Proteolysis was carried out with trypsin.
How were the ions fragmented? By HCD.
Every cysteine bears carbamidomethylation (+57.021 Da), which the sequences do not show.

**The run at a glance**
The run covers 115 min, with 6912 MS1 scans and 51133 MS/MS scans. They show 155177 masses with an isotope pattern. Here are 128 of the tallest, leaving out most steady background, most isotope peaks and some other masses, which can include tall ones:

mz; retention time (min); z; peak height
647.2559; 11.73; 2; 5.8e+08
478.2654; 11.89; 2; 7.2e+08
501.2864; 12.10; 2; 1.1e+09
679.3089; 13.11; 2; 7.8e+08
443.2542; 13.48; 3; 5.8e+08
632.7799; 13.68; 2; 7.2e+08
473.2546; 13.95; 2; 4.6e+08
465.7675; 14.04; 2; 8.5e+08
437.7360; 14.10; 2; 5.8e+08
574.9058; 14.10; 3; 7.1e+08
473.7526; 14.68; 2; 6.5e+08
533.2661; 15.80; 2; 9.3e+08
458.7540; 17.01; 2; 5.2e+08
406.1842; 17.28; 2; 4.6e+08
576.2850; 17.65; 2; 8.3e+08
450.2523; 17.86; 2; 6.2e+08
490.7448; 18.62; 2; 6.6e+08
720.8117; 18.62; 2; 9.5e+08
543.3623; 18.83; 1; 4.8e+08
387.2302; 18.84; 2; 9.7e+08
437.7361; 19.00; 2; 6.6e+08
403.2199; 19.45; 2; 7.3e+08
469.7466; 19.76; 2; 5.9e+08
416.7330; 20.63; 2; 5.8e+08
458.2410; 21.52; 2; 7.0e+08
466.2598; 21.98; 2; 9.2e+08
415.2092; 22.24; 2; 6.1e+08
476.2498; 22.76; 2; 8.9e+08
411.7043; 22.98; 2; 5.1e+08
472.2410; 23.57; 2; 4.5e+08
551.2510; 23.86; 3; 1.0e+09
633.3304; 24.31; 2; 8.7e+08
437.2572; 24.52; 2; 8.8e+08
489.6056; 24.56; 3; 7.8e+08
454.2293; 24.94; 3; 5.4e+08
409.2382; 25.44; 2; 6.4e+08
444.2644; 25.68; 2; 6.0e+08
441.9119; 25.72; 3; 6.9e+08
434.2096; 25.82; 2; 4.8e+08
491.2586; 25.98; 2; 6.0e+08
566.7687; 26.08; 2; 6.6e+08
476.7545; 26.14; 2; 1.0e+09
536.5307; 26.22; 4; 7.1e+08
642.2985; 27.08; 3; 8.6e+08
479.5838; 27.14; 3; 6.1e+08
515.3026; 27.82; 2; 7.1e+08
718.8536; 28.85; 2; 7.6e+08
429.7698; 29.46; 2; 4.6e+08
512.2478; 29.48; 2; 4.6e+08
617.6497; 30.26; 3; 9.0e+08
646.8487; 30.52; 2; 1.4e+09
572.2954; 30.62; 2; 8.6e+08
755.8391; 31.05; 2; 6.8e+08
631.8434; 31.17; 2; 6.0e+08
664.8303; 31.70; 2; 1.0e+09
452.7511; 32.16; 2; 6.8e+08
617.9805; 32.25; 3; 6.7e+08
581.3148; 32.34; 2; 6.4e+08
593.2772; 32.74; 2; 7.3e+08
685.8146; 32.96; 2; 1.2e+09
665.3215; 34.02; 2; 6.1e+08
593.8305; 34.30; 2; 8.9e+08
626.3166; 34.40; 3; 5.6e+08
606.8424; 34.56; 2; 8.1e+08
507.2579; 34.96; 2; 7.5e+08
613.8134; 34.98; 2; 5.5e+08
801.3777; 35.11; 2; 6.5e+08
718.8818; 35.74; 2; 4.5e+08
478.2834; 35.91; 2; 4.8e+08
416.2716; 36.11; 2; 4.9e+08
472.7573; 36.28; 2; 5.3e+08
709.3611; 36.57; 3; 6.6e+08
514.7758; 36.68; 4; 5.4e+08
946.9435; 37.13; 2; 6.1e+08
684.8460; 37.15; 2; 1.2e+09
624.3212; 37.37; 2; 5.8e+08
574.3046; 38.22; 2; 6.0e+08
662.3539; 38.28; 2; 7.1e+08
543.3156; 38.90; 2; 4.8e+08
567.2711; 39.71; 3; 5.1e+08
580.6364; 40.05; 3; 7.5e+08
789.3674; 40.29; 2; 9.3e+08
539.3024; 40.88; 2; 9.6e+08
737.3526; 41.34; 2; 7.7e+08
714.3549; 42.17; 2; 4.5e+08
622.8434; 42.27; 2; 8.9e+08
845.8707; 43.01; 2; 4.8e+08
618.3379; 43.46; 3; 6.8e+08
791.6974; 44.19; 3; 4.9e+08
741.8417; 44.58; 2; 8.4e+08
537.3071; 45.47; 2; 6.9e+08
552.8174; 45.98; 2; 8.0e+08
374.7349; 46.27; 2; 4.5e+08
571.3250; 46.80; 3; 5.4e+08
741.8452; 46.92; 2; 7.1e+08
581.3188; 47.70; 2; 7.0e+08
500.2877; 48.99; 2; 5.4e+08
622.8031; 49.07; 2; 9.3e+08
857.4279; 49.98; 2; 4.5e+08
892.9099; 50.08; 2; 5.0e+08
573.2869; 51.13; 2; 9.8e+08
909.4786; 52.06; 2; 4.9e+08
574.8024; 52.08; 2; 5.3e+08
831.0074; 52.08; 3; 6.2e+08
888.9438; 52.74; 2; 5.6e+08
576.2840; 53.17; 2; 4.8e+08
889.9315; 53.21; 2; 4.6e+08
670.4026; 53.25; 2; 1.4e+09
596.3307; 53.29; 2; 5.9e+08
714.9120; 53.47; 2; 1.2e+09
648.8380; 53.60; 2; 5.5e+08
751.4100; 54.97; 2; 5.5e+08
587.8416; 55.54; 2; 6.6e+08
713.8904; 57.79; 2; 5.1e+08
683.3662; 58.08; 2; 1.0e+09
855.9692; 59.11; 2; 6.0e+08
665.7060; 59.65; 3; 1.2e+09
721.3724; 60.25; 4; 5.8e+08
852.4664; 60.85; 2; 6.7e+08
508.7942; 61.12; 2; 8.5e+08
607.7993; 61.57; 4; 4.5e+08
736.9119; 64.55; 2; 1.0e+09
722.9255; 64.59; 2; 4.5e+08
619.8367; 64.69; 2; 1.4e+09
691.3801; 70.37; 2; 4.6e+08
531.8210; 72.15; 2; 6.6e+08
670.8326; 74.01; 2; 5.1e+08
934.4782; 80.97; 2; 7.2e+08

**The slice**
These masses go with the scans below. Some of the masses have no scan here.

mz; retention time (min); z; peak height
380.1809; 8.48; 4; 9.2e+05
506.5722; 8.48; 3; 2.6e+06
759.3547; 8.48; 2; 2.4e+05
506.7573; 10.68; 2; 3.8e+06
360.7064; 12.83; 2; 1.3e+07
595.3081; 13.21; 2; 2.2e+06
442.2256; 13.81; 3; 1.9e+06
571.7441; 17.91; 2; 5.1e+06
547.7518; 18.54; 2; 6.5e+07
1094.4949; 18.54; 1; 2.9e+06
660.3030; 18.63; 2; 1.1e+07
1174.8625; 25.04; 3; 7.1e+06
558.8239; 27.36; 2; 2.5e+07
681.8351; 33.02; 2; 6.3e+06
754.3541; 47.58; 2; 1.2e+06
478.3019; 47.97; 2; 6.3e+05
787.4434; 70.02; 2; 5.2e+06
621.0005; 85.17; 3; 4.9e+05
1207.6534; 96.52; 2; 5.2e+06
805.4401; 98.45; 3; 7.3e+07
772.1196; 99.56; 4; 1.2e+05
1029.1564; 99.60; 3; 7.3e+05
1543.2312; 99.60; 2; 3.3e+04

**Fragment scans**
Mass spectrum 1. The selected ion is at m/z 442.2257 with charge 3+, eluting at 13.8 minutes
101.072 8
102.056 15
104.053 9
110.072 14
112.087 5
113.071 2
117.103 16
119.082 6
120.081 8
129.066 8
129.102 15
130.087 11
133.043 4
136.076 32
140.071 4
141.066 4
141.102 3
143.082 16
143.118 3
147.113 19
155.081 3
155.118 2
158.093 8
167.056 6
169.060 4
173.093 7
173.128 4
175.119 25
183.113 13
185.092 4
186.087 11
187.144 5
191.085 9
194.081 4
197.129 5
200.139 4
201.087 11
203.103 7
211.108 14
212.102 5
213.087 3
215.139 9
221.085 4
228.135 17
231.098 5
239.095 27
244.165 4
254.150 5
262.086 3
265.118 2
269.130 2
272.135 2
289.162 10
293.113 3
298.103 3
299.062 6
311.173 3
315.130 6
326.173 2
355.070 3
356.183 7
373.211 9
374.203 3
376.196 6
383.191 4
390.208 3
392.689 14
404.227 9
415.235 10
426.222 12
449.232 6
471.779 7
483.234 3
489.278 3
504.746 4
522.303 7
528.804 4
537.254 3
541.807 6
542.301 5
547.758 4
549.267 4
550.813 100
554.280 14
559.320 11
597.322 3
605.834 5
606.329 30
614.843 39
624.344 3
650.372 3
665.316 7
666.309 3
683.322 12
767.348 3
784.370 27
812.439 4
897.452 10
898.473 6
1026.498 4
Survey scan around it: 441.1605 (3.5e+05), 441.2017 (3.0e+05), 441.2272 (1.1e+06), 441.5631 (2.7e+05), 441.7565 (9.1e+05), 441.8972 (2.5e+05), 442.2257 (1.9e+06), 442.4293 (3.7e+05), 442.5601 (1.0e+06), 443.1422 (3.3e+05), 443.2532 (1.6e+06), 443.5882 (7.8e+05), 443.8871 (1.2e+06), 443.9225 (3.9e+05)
Call: LNAEITEQHNR
Conf.: high, 99%
Peaks accounted for:
101.07,immonium Q
102.06,immonium E
110.07,immonium H
112.09,immonium R-NH3
158.09,y1-NH3
175.12,y1
200.14,a2
211.11,b2-NH3
228.14,b2
269.13,y4-NH3 2+
272.14,y2-NH3
289.16,y2
315.13,internal-NAE
392.69,y6 2+
426.22,y3
449.23,y7 2+
504.75,y8-H2O 2+
537.25,y4-NH3
549.27,y9 2+
554.28,y4
665.32,y5-H2O
683.32,y5
767.35,y6-NH3
784.37,y6
897.45,y7
1026.50,y8

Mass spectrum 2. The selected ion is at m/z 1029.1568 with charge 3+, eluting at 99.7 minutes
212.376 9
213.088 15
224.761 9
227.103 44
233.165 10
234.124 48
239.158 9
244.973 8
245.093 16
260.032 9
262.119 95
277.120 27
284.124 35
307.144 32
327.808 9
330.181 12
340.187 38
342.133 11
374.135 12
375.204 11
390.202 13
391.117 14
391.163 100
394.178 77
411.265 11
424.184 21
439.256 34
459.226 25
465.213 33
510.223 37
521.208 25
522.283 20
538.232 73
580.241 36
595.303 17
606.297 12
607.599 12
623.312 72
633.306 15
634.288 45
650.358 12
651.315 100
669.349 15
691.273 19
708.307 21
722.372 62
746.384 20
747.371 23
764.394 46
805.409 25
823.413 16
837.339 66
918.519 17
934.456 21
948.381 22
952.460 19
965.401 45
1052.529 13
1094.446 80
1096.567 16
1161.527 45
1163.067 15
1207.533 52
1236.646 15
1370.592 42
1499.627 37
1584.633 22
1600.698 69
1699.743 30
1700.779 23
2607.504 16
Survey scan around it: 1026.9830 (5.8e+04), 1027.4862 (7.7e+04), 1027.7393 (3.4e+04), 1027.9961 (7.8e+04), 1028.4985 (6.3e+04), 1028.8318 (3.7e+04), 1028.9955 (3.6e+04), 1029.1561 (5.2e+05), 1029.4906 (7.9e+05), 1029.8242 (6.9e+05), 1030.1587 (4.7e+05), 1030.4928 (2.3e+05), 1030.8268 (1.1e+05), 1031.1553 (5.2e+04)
Call: NFEFLIPDAPELVTEYLEQEQDASCK
Conf.: high, 99%
Peaks accounted for:
213.09,internal-PD
227.10,internal-PE
234.12,a2
245.09,b2-NH3
262.12,b2
277.12,internal-FE
284.12,internal-PDA
307.14,y2
340.19,internal-PEL
374.14,b3-NH3
390.20,internal-EFL
391.16,b3
394.18,y3
424.18,internal-FEF
439.26,internal-LIPD
465.21,y4
510.22,internal-PDAPE
521.21,b4-NH3
538.23,b4
580.24,y5
633.31,b5-H2O
634.29,b5-NH3
651.32,b5
669.35,internal-PELVTE
691.27,y6-NH3
708.31,y6
746.38,b6-H2O
747.37,b6-NH3
764.39,b6
837.34,y7
948.38,y8-NH3
965.40,y8
1094.45,y9
1161.53,y20 2+
1207.53,y10
1370.59,y11
1499.63,y12
1600.70,y13
1699.74,y14

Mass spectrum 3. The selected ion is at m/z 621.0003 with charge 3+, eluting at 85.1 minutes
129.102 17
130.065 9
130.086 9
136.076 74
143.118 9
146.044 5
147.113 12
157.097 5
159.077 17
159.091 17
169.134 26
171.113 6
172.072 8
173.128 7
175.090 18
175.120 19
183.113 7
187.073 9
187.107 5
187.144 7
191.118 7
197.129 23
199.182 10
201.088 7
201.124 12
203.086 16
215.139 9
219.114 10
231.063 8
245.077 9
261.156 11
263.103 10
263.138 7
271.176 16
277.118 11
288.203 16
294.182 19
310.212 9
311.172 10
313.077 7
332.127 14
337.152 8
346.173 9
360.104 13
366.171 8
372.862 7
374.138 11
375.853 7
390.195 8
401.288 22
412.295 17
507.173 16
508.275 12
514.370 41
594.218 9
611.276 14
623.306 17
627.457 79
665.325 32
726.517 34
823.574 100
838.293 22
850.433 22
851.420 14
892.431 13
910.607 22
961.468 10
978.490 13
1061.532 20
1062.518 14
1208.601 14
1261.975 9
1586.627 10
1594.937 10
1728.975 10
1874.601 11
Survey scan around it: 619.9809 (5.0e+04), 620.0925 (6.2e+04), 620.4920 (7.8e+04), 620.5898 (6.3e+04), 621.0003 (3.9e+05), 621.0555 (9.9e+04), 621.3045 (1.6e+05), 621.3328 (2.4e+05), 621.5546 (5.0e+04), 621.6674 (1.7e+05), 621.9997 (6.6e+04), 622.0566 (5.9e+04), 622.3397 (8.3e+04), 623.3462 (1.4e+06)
Call: MAEFDEDLSPVLLIIR
Conf.: high, 99%
Peaks accounted for:
175.09,a2
175.12,y1
203.09,b2
271.18,y2-NH3
288.20,y2
310.21,internal-PVL
332.13,b3
360.10,internal-DED
401.29,y3
412.30,y7 2+
507.17,internal-FDED
514.37,y4
594.22,b5
627.46,y5
726.52,y6
823.57,y7
838.29,b7
910.61,y8
Probably co-isolated: GELDHLPEVAFYMQGGIDDVFK, 4+, precursor 620.80. Ions: y1 147.11, b2 187.07, y2 294.18, y4 508.28, y5 623.31, b6 665.33, y8 850.43, y9 978.49, b11 1208.60

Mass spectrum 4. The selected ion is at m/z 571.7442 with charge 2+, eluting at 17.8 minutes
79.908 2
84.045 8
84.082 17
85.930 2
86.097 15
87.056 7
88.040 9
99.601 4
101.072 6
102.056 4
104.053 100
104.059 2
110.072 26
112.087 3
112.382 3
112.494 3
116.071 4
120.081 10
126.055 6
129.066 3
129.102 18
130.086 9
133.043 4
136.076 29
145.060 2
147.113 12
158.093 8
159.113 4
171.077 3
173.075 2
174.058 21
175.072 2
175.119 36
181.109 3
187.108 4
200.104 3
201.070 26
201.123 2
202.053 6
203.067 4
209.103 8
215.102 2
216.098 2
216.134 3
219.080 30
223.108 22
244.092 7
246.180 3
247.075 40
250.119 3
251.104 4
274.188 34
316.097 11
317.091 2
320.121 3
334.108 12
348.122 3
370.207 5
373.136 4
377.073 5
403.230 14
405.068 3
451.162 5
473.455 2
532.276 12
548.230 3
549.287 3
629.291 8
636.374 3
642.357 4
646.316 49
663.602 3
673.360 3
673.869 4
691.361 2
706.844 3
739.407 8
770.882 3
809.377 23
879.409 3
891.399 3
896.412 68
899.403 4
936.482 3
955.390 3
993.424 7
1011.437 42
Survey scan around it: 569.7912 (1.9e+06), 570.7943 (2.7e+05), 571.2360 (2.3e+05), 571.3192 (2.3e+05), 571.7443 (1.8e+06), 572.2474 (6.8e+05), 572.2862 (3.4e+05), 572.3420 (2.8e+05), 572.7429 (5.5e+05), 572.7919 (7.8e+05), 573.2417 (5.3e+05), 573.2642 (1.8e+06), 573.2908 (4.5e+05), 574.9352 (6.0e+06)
Call: MDSYNEEVR
Conf.: high, 99%
Peaks accounted for:
84.05,immonium E-H2O
87.06,immonium N
88.04,immonium D
102.06,immonium E
104.05,immonium M
112.09,immonium R-NH3
136.08,immonium Y
158.09,y1-NH3
175.07,internal-DS-CO
175.12,y1
203.07,internal-DS
216.10,internal-NE-CO
219.08,a2
223.11,internal-SY-CO
244.09,internal-NE
247.08,b2
251.10,internal-SY
274.19,y2
316.10,b3-H2O
334.11,b3
373.14,internal-NEE
403.23,y3
532.28,y4
629.29,y5-NH3
646.32,y5
809.38,y6
896.41,y7
993.42,y8-H2O
1011.44,y8

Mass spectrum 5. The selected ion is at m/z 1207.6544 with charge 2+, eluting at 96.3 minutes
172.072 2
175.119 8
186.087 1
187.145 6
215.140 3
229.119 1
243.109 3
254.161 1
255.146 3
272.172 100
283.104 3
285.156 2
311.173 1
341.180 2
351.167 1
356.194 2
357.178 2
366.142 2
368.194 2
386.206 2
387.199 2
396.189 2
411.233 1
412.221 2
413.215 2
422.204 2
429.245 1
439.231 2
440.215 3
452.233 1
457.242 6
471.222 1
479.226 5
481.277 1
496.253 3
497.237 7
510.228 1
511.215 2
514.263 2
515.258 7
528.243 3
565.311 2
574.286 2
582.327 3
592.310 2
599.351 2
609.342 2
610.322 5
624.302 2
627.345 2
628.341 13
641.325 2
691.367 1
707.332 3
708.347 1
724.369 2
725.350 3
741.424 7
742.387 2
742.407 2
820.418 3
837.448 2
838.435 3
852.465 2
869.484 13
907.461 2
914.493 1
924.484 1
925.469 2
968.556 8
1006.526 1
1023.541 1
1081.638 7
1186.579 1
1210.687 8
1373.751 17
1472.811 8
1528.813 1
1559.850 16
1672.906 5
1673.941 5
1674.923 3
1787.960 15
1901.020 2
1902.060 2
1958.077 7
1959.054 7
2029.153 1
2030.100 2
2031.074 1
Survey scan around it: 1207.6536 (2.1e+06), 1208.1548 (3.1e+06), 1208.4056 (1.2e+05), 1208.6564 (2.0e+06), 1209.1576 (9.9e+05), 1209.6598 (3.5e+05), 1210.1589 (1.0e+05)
Call: TLGNAGIDLSVYELVQLIQDPR
Conf.: low, 50%
Other contenders: TLGNAGIDLSVYELVQIIQDPR (low, 50%)
Peaks accounted for, taking the likeliest candidate:
172.07,internal-GN
175.12,y1
186.09,internal-NA
187.15,a2
215.14,b2
229.12,internal-ID
243.11,internal-GNA
254.16,y2-H2O
255.15,y2-NH3
272.17,y2
285.16,internal-LGN
356.19,internal-LGNA
357.18,internal-IQD
368.19,b4-H2O
386.21,b4
387.20,y3
429.25,a5
439.23,b5-H2O
440.22,b5-NH3
457.24,b5
496.25,b6-H2O
497.24,b6-NH3
514.26,b6
515.26,y4
599.35,a7
609.34,b7-H2O
610.32,b7-NH3
627.35,b7
628.34,y5
724.37,b8-H2O
725.35,b8-NH3
741.42,y6
837.45,b9-H2O
838.44,b9-NH3
852.47,y7-NH3
869.48,y7
924.48,b10-H2O
925.47,b10-NH3
968.56,y8
1023.54,b11-H2O
1081.64,y9
1210.69,y10
1373.75,y11
1472.81,y12
1559.85,y13
1787.96,y15
1958.08,y17

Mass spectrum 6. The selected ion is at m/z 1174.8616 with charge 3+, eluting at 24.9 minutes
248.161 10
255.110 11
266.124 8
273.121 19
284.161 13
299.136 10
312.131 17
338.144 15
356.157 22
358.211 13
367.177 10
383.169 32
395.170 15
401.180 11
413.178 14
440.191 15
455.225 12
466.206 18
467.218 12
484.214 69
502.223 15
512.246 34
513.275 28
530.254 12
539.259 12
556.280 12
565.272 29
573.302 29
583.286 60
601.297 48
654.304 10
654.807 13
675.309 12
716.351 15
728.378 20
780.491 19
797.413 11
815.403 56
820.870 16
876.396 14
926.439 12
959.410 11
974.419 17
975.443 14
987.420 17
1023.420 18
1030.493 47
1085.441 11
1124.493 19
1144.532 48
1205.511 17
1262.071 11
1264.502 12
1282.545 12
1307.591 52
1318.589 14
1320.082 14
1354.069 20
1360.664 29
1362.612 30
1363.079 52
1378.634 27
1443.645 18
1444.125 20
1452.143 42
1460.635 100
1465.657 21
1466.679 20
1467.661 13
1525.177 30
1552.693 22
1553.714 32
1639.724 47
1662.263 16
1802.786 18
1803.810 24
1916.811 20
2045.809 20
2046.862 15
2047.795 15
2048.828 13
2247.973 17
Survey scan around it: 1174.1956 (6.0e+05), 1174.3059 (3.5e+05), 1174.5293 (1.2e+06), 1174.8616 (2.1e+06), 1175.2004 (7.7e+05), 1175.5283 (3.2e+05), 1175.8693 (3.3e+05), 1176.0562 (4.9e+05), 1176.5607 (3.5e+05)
Call: VTGGGTGAPVSNNYSNQN(deam)YSSSAYNSQSSQHQTK at M+1
Conf.: low, 50%
Other contenders: VTGGGTGAPVSNNYSNQNYSSSAYNSQSSQHQTK at M+2 (very low, 20%); VTGGGTGAPVSNNYSN(deam)QNYSSSAYNSQSSQHQTK at M+1 (very low, 10%); another sequence or form (very low, 20%)
Peaks accounted for, taking the likeliest candidate:
248.16,y2
266.12,internal-QH
273.12,internal-TGGG
284.16,internal-PVS
358.21,y3-H2O
455.23,b6-H2O
512.25,b7-H2O
513.28,y4
530.25,b7
573.30,a8
583.29,b8-H2O
601.30,b8
654.30,y11 2+
654.81,y11 2+ isotope
675.31,internal-PVSNNY
728.38,y6
797.41,b10
815.40,y7
926.44,y8-NH3
959.41,y17 2+
1030.49,y9
1144.53,y10
1205.51,y21 2+
1307.59,y11
1354.07,y24-H2O 2+
1362.61,b15
1363.08,y24 2+
1378.63,y12
1452.14,y26-H2O 2+
1465.66,y13
1525.18,y28 2+
1552.69,y14
1639.72,y15
1802.79,y16

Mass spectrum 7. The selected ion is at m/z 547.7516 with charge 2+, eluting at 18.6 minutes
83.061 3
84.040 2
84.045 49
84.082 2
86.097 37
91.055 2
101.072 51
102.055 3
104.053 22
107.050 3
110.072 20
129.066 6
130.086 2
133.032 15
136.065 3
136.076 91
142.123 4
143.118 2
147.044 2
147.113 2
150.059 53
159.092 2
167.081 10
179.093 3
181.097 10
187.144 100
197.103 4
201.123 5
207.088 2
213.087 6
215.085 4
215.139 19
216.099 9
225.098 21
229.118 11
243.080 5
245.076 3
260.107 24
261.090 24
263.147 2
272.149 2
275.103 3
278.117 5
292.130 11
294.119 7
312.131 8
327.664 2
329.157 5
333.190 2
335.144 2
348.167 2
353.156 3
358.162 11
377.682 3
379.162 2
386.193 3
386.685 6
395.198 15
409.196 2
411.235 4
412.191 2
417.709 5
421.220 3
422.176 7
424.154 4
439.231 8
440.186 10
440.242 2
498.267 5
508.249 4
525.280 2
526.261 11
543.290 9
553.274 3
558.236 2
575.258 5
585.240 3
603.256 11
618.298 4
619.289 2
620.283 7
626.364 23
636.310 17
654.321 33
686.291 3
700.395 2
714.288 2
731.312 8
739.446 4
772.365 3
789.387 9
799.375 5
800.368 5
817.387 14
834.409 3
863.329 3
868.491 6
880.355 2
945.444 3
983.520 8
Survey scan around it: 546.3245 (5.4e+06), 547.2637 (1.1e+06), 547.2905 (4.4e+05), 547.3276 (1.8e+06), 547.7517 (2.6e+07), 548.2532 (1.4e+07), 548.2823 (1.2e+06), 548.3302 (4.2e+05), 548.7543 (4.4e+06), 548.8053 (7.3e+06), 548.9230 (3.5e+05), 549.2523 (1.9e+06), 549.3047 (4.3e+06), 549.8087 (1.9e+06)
Call: TISHSQYQM
Conf.: high, 99%
Peaks accounted for:
84.05,immonium Q-NH3
86.10,immonium L/I
101.07,immonium Q
104.05,immonium M
110.07,immonium H
136.08,immonium Y
150.06,y1
187.14,a2
197.10,internal-SH-CO
201.12,internal-IS
207.09,internal-SH-H2O
215.14,b2
216.10,internal-SQ
225.10,internal-SH
260.11,y2-H2O
261.09,y2-NH3
278.12,y2
292.13,internal-QY
294.12,internal-SHS-H2O
312.13,internal-SHS
327.66,b6 2+
335.14,internal-HSQ-H2O
353.16,internal-HSQ
379.16,internal-SQY
409.20,b7 2+
411.24,a4
421.22,b4-H2O
424.15,y3-NH3
439.23,b4
440.19,internal-SHSQ
498.27,a5
508.25,b5-H2O
526.26,b5
636.31,b6-H2O
654.32,b6
789.39,a7
799.38,b7-H2O
817.39,b7
863.33,y7-NH3
880.36,y7
945.44,b8

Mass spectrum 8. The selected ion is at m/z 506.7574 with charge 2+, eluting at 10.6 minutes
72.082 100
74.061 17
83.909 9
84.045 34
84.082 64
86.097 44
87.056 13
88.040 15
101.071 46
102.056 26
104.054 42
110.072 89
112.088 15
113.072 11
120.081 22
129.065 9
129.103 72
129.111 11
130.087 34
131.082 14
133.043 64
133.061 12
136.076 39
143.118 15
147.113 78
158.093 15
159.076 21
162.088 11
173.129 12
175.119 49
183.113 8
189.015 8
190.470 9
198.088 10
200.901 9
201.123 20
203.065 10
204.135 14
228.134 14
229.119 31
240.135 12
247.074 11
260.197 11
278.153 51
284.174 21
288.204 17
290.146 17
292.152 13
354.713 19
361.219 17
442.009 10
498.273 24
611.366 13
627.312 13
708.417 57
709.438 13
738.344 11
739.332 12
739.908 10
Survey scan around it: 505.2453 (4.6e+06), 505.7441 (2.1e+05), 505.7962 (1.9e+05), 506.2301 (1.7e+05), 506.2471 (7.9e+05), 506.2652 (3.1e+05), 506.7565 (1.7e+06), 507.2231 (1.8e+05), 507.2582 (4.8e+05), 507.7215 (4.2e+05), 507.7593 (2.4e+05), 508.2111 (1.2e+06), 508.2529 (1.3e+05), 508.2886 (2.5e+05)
Call: SGCPLHSVR
Conf.: fairly high, 90%
Peaks accounted for:
72.08,immonium V
86.10,immonium L/I
110.07,immonium H
112.09,immonium R-NH3
133.04,immonium C(cam)
158.09,y1-NH3
175.12,y1
354.71,y6 2+
361.22,y3
498.27,y4
611.37,y5
708.42,y6
739.33,b7

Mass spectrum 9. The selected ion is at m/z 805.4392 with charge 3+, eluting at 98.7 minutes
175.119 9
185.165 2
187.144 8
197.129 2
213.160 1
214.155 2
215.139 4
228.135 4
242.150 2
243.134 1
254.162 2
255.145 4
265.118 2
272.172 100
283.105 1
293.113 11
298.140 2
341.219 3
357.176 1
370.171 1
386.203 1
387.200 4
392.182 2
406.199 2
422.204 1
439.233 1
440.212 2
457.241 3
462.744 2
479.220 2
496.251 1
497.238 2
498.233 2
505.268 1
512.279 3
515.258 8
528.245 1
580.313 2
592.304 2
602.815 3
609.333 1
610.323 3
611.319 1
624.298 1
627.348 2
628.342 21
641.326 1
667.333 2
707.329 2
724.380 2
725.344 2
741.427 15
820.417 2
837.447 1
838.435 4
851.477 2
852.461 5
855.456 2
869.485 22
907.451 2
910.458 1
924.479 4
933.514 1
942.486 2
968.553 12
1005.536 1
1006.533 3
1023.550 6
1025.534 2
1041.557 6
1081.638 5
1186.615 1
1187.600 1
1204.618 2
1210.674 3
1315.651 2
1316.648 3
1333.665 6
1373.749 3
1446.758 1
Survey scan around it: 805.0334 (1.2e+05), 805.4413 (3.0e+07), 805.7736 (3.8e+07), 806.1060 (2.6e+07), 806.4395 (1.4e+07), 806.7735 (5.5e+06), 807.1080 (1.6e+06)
Call: TLGNAGIDLSVYELVQLIQDPR
Conf.: low, 50%
Other contenders: TLGNAGIDLSVYELVQIIQDPR (low, 50%)
Peaks accounted for, taking the likeliest candidate:
175.12,y1
185.17,internal-LV-CO
187.14,a2
197.13,b2-H2O
213.16,internal-LV
214.16,internal-QL-CO
215.14,b2
228.14,internal-VQ
242.15,internal-QL
243.13,internal-EL
254.16,y2-H2O
255.15,y2-NH3
265.12,internal-YE-CO
272.17,y2
293.11,internal-YE
341.22,internal-LVQ
357.18,internal-IQD
370.17,y3-NH3
386.20,b4
387.20,y3
392.18,internal-VYE
406.20,internal-YEL
439.23,b5-H2O
440.21,b5-NH3
457.24,b5
496.25,b6-H2O
497.24,b6-NH3
498.23,y4-NH3
505.27,internal-VYEL
515.26,y4
609.33,b7-H2O
610.32,b7-NH3
611.32,y5-NH3
627.35,b7
628.34,y5
725.34,b8-NH3
741.43,y6
837.45,b9-H2O
838.44,b9-NH3
851.48,y7-H2O
852.46,y7-NH3
855.46,b9
869.49,y7
924.48,b10-H2O
942.49,b10
968.55,y8
1006.53,y18-NH3 2+
1023.55,b11-H2O
1041.56,b11
1081.64,y9
1186.62,b12-H2O
1187.60,b12-NH3
1204.62,b12
1210.67,y10
1315.65,b13-H2O
1316.65,b13-NH3
1333.67,b13
1373.75,y11
1446.76,b14

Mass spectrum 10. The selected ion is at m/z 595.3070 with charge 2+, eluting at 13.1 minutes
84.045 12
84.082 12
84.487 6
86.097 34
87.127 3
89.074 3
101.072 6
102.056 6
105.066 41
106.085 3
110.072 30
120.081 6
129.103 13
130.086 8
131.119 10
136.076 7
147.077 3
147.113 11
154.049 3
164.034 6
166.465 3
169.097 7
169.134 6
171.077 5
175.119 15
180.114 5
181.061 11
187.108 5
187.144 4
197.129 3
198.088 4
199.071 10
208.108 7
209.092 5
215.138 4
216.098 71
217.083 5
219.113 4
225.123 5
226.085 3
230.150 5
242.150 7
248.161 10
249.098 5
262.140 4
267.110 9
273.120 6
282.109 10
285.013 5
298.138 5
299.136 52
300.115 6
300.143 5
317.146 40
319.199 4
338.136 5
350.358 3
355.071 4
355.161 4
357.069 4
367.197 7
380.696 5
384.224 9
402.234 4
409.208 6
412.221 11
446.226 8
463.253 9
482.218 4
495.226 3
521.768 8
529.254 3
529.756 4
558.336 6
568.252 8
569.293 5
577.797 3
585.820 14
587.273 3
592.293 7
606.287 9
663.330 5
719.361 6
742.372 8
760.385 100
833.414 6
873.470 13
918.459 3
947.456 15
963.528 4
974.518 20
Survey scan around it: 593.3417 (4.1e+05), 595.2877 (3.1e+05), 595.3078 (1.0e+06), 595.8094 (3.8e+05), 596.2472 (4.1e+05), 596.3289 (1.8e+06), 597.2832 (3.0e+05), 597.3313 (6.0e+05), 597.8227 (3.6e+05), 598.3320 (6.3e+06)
Call: SQTLPAEGSATK
Conf.: high, 99%
Peaks accounted for:
84.05,immonium E-H2O
84.08,immonium K-NH3
86.10,immonium L/I
101.07,immonium Q
102.06,immonium E
129.10,y1-H2O
130.09,y1-NH3
147.11,y1
169.10,internal-PA
187.14,internal-TL-CO
197.13,internal-TL-H2O
198.09,b2-H2O
199.07,b2-NH3
215.14,internal-TL
216.10,b2
230.15,y2-H2O
248.16,y2
298.14,internal-PAE
299.14,b3-H2O
317.15,b3
319.20,y3
355.16,internal-PAEG
380.70,y8 2+
412.22,b4-H2O
446.23,y5-NH3
463.25,y5
592.29,y6
663.33,y7
742.37,y8-H2O
760.39,y8
873.47,y9
974.52,y10

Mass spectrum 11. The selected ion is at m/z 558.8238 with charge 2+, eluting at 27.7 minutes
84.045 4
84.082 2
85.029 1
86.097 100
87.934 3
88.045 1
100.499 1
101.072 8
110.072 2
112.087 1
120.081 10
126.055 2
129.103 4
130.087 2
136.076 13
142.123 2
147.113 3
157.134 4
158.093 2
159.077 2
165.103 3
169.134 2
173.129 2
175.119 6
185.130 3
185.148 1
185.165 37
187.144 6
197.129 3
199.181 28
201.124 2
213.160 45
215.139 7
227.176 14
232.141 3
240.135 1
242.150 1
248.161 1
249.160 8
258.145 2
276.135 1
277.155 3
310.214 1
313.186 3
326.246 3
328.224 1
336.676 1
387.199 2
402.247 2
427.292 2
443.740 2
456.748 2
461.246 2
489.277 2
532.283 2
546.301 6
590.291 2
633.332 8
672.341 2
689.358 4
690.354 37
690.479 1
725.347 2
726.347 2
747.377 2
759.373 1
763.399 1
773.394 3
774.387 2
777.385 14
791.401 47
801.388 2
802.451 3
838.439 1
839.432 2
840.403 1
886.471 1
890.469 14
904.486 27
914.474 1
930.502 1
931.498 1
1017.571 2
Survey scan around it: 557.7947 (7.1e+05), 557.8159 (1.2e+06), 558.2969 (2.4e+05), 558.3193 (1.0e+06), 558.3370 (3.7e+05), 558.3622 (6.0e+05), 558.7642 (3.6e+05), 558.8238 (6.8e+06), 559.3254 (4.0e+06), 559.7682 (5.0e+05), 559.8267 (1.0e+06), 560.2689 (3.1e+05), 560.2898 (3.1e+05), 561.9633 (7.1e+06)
Call: VLITGSGSGLGR
Conf.: low, 60%
Other contenders: VLITGSGSGIGR (very low, 35%)
Peaks accounted for, taking the likeliest candidate:
86.10,immonium L/I
112.09,immonium R-NH3
158.09,y1-NH3
159.08,internal-TG
175.12,y1
185.17,a2
187.14,internal-IT-CO
197.13,internal-IT-H2O
199.18,internal-LI-CO
213.16,b2
215.14,internal-IT
227.18,internal-LI
232.14,y2
240.14,internal-SGL-H2O
258.15,internal-SGL
310.21,internal-LIT-H2O
326.25,b3
328.22,internal-LIT
336.68,y8-H2O 2+
387.20,y9-H2O 2+
402.25,y4
427.29,b4
443.74,y10-H2O 2+
489.28,y5
546.30,y6
633.33,y7
672.34,y8-H2O
690.35,y8
773.39,y9-H2O
791.40,y9
886.47,y10-H2O
904.49,y10
1017.57,y11

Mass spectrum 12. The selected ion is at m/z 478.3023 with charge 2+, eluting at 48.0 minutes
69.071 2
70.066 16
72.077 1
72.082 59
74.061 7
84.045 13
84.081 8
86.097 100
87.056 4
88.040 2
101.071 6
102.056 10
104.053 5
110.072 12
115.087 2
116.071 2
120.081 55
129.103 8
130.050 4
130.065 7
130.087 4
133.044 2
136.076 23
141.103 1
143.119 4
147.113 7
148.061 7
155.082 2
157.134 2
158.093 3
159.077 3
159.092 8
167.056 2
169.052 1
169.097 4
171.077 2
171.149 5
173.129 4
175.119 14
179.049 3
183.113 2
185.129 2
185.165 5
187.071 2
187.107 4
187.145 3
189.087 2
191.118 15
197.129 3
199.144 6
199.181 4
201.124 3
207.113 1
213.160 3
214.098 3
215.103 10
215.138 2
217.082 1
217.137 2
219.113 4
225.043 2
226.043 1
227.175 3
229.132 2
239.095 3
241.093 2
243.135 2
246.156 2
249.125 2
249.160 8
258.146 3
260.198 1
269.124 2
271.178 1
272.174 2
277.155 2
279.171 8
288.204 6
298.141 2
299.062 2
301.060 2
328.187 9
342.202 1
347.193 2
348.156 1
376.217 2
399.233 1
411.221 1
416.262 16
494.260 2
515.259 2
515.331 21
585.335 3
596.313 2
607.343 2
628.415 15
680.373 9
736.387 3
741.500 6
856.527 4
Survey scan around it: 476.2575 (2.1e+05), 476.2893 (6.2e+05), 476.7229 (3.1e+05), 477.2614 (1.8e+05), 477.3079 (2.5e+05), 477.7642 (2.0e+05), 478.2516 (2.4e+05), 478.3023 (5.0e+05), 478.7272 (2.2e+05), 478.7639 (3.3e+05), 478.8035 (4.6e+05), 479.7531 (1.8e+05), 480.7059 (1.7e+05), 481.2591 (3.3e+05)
Call: VDILVGIAR
Conf.: high, 99%
Peaks accounted for:
72.08,immonium V
86.10,immonium L/I
88.04,immonium D
157.13,internal-IA-CO
158.09,y1-NH3
175.12,y1
185.13,internal-IA
185.17,internal-LV-CO
187.11,a2
199.18,internal-IL-CO
213.16,internal-LV
215.10,b2
227.18,internal-IL
229.13,y2-NH3
246.16,y2
328.19,b3
342.20,internal-DIL
399.23,y4-NH3
416.26,y4
515.33,y5
628.42,y6
741.50,y7
856.53,y8
Probably co-isolated: AFELFAEK, 2+, precursor 477.75. Ions: y1 147.11, b2 219.11, y3 347.19, b3 348.16, y4 494.26, y5 607.34, y6 736.39

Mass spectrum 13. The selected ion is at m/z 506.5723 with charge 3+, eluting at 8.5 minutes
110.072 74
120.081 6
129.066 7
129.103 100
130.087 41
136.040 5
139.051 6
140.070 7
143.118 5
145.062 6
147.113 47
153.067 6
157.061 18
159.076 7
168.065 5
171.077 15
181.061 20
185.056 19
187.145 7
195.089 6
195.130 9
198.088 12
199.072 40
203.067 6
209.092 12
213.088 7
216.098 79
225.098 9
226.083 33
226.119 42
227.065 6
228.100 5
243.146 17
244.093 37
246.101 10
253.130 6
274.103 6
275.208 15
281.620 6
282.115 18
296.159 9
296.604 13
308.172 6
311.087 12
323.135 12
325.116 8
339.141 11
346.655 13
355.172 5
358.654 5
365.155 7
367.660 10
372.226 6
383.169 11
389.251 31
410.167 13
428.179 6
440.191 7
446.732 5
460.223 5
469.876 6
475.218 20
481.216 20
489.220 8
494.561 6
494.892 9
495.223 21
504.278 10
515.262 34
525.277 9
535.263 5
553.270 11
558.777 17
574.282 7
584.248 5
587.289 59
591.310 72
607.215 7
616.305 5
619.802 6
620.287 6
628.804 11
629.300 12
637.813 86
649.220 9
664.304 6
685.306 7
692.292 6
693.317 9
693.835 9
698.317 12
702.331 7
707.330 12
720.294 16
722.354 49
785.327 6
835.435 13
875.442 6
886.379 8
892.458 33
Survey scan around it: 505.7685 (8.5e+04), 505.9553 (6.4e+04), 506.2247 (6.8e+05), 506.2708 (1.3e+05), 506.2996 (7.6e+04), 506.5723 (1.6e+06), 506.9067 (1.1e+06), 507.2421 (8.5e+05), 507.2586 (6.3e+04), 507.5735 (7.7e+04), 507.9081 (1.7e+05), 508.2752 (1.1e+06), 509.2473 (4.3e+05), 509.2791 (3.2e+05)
Call: NETGSHGLMSDNKK
Conf.: high, 99%
Peaks accounted for:
110.07,immonium H
129.10,y1-H2O
130.09,y1-NH3
145.06,internal-GS
147.11,y1
159.08,internal-TG
185.06,internal-SD-H2O
195.09,internal-HG
195.13,y3 2+
203.07,internal-SD
216.10,a2
225.10,internal-SH
226.08,b2-H2O
227.07,b2-NH3
243.15,internal-NK
244.09,b2
275.21,y2
296.16,y5 2+
308.17,internal-HGL
339.14,internal-GSHG
372.23,y3-NH3
383.17,internal-TGSH
389.25,y3
446.73,y8 2+
504.28,y4
515.26,y9 2+
558.78,y10 2+
574.28,y5-NH3
587.29,y11 2+
591.31,y5
628.80,y12-H2O 2+
629.30,y12-NH3 2+
637.81,y12 2+
702.33,y13 2+
722.35,y6
835.44,y7
892.46,y8

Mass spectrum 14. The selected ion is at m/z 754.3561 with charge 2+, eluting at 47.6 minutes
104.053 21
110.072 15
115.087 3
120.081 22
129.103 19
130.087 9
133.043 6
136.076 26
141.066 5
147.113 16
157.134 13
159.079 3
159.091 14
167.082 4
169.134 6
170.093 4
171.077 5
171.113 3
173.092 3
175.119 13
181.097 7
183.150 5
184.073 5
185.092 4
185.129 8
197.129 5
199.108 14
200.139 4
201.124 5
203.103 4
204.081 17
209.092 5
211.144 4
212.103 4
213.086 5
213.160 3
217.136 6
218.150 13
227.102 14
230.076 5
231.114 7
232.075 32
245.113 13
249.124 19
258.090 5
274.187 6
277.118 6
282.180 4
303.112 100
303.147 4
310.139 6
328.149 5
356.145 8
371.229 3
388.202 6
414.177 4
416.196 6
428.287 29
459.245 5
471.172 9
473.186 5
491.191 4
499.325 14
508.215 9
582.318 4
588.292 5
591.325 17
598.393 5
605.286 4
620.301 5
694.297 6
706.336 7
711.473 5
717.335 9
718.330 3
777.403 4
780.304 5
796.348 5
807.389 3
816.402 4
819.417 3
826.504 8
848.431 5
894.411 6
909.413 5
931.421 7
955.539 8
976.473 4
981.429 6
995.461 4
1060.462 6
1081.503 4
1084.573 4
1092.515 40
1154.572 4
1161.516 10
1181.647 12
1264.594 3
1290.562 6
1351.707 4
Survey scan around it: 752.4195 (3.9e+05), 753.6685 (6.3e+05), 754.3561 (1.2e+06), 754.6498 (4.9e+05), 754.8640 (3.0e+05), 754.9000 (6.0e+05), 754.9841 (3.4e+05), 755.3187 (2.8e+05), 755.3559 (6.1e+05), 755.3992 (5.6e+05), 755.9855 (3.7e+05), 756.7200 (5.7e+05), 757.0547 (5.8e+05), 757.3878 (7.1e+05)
Call: CAAIPTSLWCSNK
Conf.: high, 99%
Peaks accounted for:
129.10,y1-H2O
130.09,y1-NH3
133.04,a1
147.11,y1
159.09,immonium W
204.08,a2
232.08,b2
282.18,internal-AIP
303.11,b3
388.20,a4
416.20,b4
491.19,y4-NH3
508.22,y4
694.30,y5
807.39,y6
894.41,y7
995.46,y8
1092.52,y9

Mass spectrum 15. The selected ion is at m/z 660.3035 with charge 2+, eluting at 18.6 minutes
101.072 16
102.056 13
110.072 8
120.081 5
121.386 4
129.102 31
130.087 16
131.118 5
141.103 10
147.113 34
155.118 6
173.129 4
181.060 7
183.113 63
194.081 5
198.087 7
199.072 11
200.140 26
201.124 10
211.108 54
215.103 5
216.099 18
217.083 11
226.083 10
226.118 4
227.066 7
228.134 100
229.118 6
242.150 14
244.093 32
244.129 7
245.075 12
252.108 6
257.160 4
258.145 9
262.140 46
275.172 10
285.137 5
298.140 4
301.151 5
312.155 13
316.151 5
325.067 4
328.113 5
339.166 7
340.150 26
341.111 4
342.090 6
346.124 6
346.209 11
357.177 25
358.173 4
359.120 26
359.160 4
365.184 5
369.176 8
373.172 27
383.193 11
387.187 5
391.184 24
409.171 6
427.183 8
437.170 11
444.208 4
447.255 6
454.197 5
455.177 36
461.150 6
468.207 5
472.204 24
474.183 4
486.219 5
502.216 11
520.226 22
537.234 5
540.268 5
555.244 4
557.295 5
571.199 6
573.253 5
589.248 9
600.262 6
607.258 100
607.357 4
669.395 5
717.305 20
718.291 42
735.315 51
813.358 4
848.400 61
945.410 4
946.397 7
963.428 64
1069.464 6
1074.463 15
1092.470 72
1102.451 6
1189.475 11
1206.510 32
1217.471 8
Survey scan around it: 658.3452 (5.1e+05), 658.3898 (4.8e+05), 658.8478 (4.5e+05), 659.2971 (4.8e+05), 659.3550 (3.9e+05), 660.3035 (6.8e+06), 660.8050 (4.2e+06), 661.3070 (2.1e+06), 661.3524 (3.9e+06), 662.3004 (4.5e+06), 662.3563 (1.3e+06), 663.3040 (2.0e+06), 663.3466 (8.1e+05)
Call: LNEDLQSEEDK
Conf.: high, 99%
Peaks accounted for:
101.07,immonium Q
102.06,immonium E
129.10,y1-H2O
130.09,y1-NH3
147.11,y1
198.09,internal-QS-H2O
199.07,internal-SE-H2O
200.14,a2
201.12,internal-DL-CO
211.11,b2-NH3
216.10,internal-QS
217.08,internal-SE
226.08,internal-NE-H2O
227.07,internal-ED-H2O
228.13,b2
229.12,internal-DL
242.15,internal-LQ
244.09,internal-NE
244.13,y2-H2O
245.08,internal-ED
262.14,y2
328.11,internal-SEE-H2O
339.17,b3-H2O
340.15,b3-NH3
341.11,internal-NED-H2O
346.12,internal-SEE
357.18,b3
359.12,internal-NED
359.16,y6-H2O 2+
373.17,y3-H2O
391.18,y3
444.21,a4
454.20,b4-H2O
455.18,b4-NH3
461.15,internal-SEED
472.20,b4
474.18,internal-QSEE
486.22,internal-EDLQ
502.22,y4-H2O
520.23,y4
589.25,y5-H2O
607.26,y5
717.31,y6-H2O
718.29,y6-NH3
735.32,y6
848.40,y7
945.41,y8-H2O
946.40,y8-NH3
963.43,y8
1074.46,y9-H2O
1092.47,y9
1206.51,y10

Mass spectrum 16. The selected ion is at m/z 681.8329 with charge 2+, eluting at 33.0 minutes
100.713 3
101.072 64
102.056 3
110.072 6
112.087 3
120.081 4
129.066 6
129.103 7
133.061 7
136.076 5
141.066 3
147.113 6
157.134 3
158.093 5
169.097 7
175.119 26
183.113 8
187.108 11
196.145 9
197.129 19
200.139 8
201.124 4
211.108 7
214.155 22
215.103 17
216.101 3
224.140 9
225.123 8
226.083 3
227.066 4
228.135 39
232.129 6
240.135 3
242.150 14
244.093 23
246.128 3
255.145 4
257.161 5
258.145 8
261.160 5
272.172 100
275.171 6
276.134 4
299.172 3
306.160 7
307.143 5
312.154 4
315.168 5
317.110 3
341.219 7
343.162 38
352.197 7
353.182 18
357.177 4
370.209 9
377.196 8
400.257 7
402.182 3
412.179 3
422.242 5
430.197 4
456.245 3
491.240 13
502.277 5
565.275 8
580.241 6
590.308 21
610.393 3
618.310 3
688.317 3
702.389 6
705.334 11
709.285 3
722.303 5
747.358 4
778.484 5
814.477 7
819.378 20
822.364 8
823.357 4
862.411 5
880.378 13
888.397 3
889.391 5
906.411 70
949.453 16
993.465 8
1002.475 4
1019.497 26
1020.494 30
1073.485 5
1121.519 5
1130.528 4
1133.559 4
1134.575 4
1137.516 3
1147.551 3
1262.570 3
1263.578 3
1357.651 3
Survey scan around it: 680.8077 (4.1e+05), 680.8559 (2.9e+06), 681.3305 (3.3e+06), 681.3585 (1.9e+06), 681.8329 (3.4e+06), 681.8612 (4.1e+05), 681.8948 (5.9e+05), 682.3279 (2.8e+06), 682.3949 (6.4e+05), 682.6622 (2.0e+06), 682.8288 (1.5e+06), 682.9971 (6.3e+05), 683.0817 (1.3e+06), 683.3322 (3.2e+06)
Call: QLQIGTGYDDPR
Conf.: fairly high, 90%
Peaks accounted for:
101.07,a1
112.09,immonium R-NH3
136.08,immonium Y
158.09,y1-NH3
175.12,y1
214.16,a2
224.14,b2-H2O
225.12,b2-NH3
242.15,b2
255.15,y2-NH3
272.17,y2
299.17,internal-QIG
352.20,b3-H2O
353.18,b3-NH3
370.21,b3
412.18,y7 2+
722.30,y6
823.36,y7
880.38,y8
993.47,y9
1073.49,b10-H2O
1121.52,y10

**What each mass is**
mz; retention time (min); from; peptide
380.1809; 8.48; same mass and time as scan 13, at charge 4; NETGSHGLMSDNKK
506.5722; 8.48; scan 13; NETGSHGLMSDNKK
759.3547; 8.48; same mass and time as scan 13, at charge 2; NETGSHGLMSDNKK
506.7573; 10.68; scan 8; SGCPLHSVR
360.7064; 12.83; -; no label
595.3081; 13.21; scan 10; SQTLPAEGSATK
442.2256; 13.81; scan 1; LNAEITEQHNR
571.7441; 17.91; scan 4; MDSYNEEVR
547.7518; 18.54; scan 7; TISHSQYQM
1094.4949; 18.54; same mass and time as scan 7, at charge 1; TISHSQYQM
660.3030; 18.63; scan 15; LNEDLQSEEDK
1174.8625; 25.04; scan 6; VTGGGTGAPVSNNYSNQN(deam)YSSSAYNSQSSQHQTK at M+1 (uncertain)
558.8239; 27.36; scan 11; VLITGSGSGLGR (I or L uncertain)
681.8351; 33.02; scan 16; QLQIGTGYDDPR
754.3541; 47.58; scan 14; CAAIPTSLWCSNK
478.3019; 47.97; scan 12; VDILVGIAR
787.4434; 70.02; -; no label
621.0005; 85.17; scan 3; MAEFDEDLSPVLLIIR
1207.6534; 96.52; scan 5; TLGNAGIDLSVYELVQLIQDPR (I or L uncertain)
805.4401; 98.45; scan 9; TLGNAGIDLSVYELVQLIQDPR (I or L uncertain)
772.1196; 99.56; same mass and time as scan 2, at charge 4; NFEFLIPDAPELVTEYLEQEQDASCK
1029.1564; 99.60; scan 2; NFEFLIPDAPELVTEYLEQEQDASCK
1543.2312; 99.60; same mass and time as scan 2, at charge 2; NFEFLIPDAPELVTEYLEQEQDASCK